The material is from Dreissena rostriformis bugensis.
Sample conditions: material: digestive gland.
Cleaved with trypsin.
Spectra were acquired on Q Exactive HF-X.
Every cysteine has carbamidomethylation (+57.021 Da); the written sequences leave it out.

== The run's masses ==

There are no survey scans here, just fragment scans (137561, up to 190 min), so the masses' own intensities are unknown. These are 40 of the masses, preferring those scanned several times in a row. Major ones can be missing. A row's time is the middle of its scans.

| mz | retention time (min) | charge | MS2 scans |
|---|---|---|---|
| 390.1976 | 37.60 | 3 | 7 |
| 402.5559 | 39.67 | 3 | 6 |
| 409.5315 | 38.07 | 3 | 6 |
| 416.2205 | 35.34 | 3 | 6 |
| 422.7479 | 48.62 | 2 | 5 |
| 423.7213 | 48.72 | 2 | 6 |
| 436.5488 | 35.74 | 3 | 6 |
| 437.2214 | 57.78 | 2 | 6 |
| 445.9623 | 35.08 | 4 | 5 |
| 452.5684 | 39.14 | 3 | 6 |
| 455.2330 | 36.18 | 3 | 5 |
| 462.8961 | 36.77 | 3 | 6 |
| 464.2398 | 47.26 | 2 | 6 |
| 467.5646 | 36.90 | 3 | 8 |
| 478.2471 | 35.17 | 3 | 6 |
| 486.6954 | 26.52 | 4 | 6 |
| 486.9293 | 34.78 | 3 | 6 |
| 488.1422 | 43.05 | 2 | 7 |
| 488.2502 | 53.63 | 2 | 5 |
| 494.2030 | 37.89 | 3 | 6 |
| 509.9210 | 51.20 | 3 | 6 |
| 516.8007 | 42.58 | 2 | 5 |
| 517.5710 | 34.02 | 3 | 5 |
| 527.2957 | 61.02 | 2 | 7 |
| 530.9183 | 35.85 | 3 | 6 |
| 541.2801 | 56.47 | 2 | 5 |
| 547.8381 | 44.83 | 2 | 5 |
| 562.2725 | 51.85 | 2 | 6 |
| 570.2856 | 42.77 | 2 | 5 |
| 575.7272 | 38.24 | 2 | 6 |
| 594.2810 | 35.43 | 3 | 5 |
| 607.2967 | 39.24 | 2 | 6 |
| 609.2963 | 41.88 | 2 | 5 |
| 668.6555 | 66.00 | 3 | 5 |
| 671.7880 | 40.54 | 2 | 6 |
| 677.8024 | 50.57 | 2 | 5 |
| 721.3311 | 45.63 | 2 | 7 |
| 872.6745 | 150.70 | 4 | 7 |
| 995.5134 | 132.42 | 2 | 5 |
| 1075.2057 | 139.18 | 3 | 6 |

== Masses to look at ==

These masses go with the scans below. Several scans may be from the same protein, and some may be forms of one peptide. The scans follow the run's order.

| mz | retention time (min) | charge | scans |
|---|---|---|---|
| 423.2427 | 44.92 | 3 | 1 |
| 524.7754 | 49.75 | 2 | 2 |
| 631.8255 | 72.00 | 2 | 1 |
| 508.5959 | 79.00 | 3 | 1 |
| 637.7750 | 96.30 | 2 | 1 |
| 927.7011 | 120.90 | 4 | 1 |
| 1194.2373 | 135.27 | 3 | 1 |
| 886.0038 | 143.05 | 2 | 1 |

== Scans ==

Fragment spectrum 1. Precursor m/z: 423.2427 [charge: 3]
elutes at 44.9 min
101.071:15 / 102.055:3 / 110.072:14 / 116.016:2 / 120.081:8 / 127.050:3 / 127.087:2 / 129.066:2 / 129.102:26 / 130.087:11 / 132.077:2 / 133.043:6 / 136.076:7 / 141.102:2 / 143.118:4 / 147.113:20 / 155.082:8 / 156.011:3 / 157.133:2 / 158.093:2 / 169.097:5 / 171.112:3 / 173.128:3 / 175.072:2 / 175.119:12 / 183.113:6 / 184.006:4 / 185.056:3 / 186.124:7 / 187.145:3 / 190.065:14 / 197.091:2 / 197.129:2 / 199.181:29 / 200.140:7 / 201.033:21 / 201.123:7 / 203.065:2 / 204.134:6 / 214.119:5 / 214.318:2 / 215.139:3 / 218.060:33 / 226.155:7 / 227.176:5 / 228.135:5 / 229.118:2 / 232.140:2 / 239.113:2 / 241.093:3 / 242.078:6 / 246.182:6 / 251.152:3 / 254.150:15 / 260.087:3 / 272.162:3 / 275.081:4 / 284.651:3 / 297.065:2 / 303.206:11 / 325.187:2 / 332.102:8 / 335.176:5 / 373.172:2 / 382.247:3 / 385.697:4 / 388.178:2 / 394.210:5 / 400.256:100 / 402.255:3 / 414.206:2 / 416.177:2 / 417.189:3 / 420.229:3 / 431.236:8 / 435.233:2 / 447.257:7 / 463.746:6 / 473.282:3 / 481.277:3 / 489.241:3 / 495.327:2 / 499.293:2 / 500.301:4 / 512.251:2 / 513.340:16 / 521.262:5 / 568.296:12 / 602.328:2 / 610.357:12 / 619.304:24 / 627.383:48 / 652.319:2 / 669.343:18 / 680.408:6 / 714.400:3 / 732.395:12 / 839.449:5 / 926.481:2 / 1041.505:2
Peptide candidates: no reliable match
A peptide near this m/z would explain some peaks: LLDSGITHQQR [z=3] - 175.119 (y1), 227.176 (b2), 431.236 (y3), 568.296 (y4), 669.343 (y5), 839.449 (y7), 926.481 (y8), 1041.505 (y9)

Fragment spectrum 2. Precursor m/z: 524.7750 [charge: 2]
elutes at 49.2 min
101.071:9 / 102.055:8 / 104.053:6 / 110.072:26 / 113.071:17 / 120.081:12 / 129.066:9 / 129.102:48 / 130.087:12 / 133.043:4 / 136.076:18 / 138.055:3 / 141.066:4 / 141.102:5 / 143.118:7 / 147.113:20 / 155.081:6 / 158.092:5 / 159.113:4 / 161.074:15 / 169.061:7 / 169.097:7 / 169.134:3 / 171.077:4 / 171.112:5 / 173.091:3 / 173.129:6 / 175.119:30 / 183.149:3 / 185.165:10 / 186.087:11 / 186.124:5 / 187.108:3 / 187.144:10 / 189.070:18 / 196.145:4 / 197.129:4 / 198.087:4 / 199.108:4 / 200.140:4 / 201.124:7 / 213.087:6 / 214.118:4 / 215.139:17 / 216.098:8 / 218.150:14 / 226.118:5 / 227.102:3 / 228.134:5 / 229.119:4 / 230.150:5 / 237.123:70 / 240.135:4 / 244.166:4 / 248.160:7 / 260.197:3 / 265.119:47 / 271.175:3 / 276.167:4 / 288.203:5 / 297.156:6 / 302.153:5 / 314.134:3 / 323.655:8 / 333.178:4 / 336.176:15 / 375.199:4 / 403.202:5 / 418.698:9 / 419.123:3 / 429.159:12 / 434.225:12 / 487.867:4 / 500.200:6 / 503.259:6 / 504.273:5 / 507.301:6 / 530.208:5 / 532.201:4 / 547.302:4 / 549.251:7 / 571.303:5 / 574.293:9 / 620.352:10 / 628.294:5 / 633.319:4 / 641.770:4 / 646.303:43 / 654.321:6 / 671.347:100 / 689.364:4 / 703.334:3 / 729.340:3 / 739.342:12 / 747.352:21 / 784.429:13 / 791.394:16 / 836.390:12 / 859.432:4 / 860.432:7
Peptide candidates:
1) TYLPAQAER (99%)
Protein: Arb2 domain-containing protein (DPMN_110019, A0A9D4KBD3, Dreissena polymorpha)
Matched peaks: 175.119 (y1 +R), 375.199 (y3 +AE), 503.259 (y4 +Q), 574.293 (y5 +A), 671.347 (y6 +P), 336.176 (y6++), 784.429 (y7 +L), 265.119 (b2 +TY), 158.092 (y1-NH3), 654.321 (y6-NH3), 237.123 (a2), 297.156 (int PAQ), 101.071 (immonium Q), 102.055 (immonium E), 136.076 (immonium Y)
Another precursor seems to contribute: GMITPDTDAK [z=2] - 147.113 (y1), 189.070 (b2), 218.150 (y2), 302.153 (b3), 333.178 (y3), 403.202 (b4), 434.225 (y4), 549.251 (y5), 646.303 (y6), 747.352 (y7), 860.432 (y8)

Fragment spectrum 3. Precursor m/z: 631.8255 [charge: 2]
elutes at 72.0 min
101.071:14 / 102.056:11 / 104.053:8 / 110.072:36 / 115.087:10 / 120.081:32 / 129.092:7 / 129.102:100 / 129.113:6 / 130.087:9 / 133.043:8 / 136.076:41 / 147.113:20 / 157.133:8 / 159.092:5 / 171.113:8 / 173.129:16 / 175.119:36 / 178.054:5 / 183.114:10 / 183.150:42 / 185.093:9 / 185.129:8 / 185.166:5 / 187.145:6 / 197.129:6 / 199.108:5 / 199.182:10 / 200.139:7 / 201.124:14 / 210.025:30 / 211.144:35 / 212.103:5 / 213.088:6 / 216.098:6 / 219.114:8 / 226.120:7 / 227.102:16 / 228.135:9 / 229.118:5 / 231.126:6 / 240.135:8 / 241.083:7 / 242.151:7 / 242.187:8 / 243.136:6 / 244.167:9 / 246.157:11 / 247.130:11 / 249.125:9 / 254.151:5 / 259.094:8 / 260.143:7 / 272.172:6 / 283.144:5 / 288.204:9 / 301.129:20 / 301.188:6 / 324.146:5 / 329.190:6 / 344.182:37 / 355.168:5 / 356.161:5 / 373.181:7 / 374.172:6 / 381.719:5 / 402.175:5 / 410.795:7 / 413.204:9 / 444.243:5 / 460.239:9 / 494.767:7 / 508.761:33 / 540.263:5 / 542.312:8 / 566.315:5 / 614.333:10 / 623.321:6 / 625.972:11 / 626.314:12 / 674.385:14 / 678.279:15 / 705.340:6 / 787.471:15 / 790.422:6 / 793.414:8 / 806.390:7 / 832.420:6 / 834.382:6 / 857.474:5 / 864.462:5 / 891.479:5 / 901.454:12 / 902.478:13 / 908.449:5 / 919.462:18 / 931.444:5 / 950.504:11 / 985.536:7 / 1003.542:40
Peptide candidates:
1) LKHYTFEPLD (40%)
Protein: NADH dehydrogenase [ubiquinone] 1 beta subcomplex subunit 8, mitochondrial (DPMN_052550, A0A9D4CM54, Dreissena polymorpha), if the peptide is right
Matched peaks: 247.130 (y2 +LD), 344.182 (y3 +P), 242.187 (b2 +LK), 542.312 (b4 +HY), 790.422 (b6 +TF), 919.462 (b7 +E), 460.239 (b7++), 508.761 (b8++ +P), 229.118 (y2-H2O), 901.454 (b7-H2O), 891.479 (a7), 623.321 (p-NH3++), 356.161 (int FEP-H2O), 374.172 (int FEP), 402.175 (int HYT), 102.056 (immonium E), 110.072 (immonium H), 120.081 (immonium F), 136.076 (immonium Y)

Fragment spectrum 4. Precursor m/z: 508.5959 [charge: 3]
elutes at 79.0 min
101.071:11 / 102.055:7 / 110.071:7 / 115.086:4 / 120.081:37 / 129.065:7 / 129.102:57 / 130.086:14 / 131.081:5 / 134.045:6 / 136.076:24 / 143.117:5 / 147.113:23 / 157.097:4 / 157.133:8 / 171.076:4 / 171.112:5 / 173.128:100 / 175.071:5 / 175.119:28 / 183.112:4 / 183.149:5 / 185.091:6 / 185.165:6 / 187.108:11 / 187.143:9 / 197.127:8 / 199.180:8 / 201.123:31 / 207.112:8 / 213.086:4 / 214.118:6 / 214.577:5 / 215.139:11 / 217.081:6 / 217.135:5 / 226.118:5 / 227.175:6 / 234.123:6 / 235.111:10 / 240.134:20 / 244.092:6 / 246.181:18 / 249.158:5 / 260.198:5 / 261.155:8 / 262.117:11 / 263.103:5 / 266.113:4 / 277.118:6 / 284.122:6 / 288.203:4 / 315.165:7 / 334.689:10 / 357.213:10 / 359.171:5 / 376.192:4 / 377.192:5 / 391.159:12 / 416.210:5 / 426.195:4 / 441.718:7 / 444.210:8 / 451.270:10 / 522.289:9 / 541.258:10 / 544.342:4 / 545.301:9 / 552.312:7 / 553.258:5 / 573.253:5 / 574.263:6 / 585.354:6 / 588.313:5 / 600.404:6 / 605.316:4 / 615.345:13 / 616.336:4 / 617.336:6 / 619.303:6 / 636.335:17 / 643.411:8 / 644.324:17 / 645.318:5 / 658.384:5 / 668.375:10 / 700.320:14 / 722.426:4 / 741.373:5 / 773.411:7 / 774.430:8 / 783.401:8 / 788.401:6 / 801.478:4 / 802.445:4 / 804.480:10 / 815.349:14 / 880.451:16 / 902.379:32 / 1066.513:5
Peptide candidates: unidentified

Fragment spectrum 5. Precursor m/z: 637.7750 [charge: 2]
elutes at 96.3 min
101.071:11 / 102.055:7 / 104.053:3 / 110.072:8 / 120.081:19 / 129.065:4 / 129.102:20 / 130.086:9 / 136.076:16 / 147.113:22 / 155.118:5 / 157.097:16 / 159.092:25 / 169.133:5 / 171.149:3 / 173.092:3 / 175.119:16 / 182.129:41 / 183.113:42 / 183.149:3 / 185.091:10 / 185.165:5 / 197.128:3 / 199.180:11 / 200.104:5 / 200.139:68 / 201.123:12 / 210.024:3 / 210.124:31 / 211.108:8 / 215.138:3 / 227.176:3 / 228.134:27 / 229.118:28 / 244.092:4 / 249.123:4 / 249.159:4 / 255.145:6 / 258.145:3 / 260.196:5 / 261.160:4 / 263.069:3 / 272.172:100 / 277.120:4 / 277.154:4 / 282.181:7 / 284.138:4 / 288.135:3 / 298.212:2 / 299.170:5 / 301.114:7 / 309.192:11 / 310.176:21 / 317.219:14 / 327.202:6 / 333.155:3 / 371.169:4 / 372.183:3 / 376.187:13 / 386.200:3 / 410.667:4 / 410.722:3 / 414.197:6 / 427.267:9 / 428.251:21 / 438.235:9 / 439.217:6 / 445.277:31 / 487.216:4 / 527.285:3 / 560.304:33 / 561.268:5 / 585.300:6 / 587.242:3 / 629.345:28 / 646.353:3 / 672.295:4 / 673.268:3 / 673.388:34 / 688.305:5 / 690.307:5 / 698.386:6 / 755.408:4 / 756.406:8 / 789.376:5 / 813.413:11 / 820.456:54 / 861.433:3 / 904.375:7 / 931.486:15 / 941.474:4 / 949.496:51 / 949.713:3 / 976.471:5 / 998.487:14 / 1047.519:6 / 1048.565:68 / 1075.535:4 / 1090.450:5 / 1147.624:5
Peptide candidates:
1) SPWTDWDDPR (98%)
Protein: NADH dehydrogenase [ubiquinone] 1 beta subcomplex subunit 8, mitochondrial (DPMN_052550, A0A9D4CM54, Dreissena polymorpha)
Matched peaks: 175.119 (y1 +R), 272.172 (y2 +P), 688.305 (y5 +WDD), 904.375 (y7 +TD), 1090.450 (y8 +W), 185.091 (b2 +SP), 371.169 (b3 +W), 587.242 (b5 +TD), 255.145 (y2-NH3), 157.097 (a2), 159.092 (immonium W)

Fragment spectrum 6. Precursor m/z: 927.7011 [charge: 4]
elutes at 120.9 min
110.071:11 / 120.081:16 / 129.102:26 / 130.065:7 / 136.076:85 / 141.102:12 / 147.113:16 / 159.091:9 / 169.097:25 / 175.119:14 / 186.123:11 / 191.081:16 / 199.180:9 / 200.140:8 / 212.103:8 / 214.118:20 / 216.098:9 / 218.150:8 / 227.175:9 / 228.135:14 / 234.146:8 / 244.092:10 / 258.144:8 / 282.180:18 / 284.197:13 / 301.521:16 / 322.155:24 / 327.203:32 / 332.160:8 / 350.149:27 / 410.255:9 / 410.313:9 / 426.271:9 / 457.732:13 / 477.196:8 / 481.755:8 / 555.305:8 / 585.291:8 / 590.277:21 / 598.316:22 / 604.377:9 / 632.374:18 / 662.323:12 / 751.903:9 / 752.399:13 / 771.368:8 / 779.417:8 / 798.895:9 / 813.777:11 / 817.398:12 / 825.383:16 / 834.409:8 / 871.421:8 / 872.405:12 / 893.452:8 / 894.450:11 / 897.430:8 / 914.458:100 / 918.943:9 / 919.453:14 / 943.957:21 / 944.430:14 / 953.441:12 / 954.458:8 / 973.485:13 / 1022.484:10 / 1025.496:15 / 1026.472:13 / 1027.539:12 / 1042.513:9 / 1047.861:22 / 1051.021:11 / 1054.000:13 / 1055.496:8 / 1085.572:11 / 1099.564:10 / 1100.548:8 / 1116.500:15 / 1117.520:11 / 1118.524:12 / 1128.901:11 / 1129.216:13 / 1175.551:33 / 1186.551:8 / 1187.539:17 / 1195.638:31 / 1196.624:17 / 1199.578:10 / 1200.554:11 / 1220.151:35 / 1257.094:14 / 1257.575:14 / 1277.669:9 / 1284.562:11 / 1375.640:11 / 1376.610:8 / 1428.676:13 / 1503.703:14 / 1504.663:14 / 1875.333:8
Peptide candidates:
1) KYNLLPEDYRPLPDDGYGAGDYPALPNIGEEQK (90%)
Protein: NADH dehydrogenase [ubiquinone] 1 beta subcomplex subunit 8, mitochondrial (DPMN_052550, A0A9D4CM54, Dreissena polymorpha)
Matched peaks: 147.113 (y1 +K), 590.277 (y5), 817.398 (y7 +NI), 914.458 (y8 +P), 457.732 (y8++), 1027.539 (y9 +L), 1195.638 (y11 +PA), 598.316 (y11++), 632.374 (b5), 973.485 (b8 +PED), 751.903 (b12++), 943.957 (b16++), 1025.496 (b17++ +Y), 1054.000 (b18++ +G), 1175.551 (b21++ +AGD), 1257.094 (b22++ +Y), 129.102 (y1-H2O), 258.144 (y2-NH3), 897.430 (y8-NH3), 604.377 (a5), 244.092 (int AGD), 282.180 (int PAL), 332.160 (int YPA), 136.076 (immonium Y), 752.399 (b12++ M+1)

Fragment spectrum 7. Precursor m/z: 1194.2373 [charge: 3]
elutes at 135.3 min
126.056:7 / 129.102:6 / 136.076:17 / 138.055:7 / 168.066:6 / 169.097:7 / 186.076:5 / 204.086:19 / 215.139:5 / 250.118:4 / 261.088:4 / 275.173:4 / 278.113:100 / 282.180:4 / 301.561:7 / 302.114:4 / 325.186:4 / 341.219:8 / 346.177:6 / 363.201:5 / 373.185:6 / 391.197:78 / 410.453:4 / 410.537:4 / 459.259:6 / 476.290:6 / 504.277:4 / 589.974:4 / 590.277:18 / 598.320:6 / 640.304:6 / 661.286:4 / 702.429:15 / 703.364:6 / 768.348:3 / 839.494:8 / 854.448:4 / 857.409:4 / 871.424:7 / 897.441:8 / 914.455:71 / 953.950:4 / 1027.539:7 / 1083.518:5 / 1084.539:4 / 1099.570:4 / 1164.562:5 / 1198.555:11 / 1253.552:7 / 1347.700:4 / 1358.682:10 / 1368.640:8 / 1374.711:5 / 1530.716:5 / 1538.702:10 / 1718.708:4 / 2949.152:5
Peptide candidates:
1) YNLLPEDYRPLPDDGYGAGDYPALPNIGEEQK selected as M+1 (90%)
Protein: NADH dehydrogenase [ubiquinone] 1 beta subcomplex subunit 8, mitochondrial (DPMN_052550, A0A9D4CM54, Dreissena polymorpha)
Matched peaks: 275.173 (y2 +QK), 590.277 (y5 +GEE), 703.364 (y6 +I), 914.455 (y8 +PN), 1027.539 (y9 +L), 598.320 (y11++ +PA), 1358.682 (y12 +Y), 1530.716 (y14 +GD), 1538.702 (y28++), 278.113 (b2 +YN), 391.197 (b3 +L), 504.277 (b4 +L), 1164.562 (b9), 1374.711 (b11 +PL), 129.102 (y1-H2O), 897.441 (y8-NH3), 261.088 (b2-NH3), 373.185 (b3-H2O), 871.424 (b15-NH3++), 250.118 (a2), 363.201 (a3), 476.290 (a4), 169.097 (int PA), 282.180 (int PAL), 325.186 (int LPN), 341.219 (int NLL), 136.076 (immonium Y)

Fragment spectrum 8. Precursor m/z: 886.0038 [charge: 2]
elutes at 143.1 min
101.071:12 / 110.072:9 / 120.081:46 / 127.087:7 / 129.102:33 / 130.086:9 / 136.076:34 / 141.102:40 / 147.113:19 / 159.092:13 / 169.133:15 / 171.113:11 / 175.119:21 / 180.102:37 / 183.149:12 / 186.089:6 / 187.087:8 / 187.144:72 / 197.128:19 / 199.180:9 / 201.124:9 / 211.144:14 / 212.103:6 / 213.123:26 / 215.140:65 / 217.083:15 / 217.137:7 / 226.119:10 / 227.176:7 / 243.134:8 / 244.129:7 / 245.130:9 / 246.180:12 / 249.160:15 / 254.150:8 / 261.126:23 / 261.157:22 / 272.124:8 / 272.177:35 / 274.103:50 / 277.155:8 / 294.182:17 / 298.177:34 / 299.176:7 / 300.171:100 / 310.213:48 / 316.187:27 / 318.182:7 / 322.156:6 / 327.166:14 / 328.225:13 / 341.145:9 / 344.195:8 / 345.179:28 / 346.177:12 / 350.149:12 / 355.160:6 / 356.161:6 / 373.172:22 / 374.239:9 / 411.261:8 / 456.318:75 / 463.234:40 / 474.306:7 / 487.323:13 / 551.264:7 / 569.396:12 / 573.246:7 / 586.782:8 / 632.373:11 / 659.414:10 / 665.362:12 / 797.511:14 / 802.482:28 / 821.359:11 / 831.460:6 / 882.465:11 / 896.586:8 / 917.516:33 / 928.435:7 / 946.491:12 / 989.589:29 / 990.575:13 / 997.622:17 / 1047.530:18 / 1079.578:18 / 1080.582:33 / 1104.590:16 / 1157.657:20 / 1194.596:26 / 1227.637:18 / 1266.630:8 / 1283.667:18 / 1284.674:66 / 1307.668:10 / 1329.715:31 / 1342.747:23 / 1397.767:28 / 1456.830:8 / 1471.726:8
Peptide candidates:
1) TITLGQCTVDLLPLVK (99%)
Protein: Cilia- and flagella-associated protein 70 (DPMN_095020, A0A9D4R426, Dreissena polymorpha)
Matched peaks: 147.113 (y1 +K), 246.180 (y2 +V), 456.318 (y4 +PL), 569.396 (y5 +L), 797.511 (y7 +DL), 896.586 (y8 +V), 997.622 (y9 +T), 1157.657 (y10 +C), 1342.747 (y12 +GQ), 215.140 (b2 +TI), 316.187 (b3 +T), 129.102 (y1-H2O), 130.086 (y1-NH3), 197.128 (b2-H2O), 298.177 (b3-H2O), 411.261 (b4-H2O), 187.144 (a2), 310.213 (int PLV), 328.225 (int ITL), 101.071 (immonium Q)

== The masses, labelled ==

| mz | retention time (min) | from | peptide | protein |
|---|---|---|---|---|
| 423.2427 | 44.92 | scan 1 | not assigned | - |
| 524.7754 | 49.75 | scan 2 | TYLPAQAER | Arb2 domain-containing protein (A0A9D4KBD3) |
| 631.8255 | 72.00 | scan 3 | LKHYTFEPLD (only a guess) | NADH dehydrogenase [ubiquinone] 1 beta subcomplex subunit 8, mitochondrial (A0A9D4CM54), if the peptide is right |
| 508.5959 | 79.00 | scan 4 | not assigned | - |
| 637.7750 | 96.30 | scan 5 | SPWTDWDDPR | NADH dehydrogenase [ubiquinone] 1 beta subcomplex subunit 8, mitochondrial (A0A9D4CM54) |
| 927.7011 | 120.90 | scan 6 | KYNLLPEDYRPLPDDGYGAGDYPALPNIGEEQK | NADH dehydrogenase [ubiquinone] 1 beta subcomplex subunit 8, mitochondrial (A0A9D4CM54) |
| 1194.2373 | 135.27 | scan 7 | YNLLPEDYRPLPDDGYGAGDYPALPNIGEEQK selected as M+1 | NADH dehydrogenase [ubiquinone] 1 beta subcomplex subunit 8, mitochondrial (A0A9D4CM54) |
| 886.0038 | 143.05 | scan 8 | TITLGQCTVDLLPLVK | Cilia- and flagella-associated protein 70 (A0A9D4R426) |

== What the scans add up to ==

- Scans 5, 6 and 7: 3 peptides of NADH dehydrogenase [ubiquinone] 1 beta subcomplex subunit 8, mitochondrial (DPMN_052550, A0A9D4CM54, Dreissena polymorpha). These scans cover residues 58-100 of its 200 residues. Scan 3 may belong here too.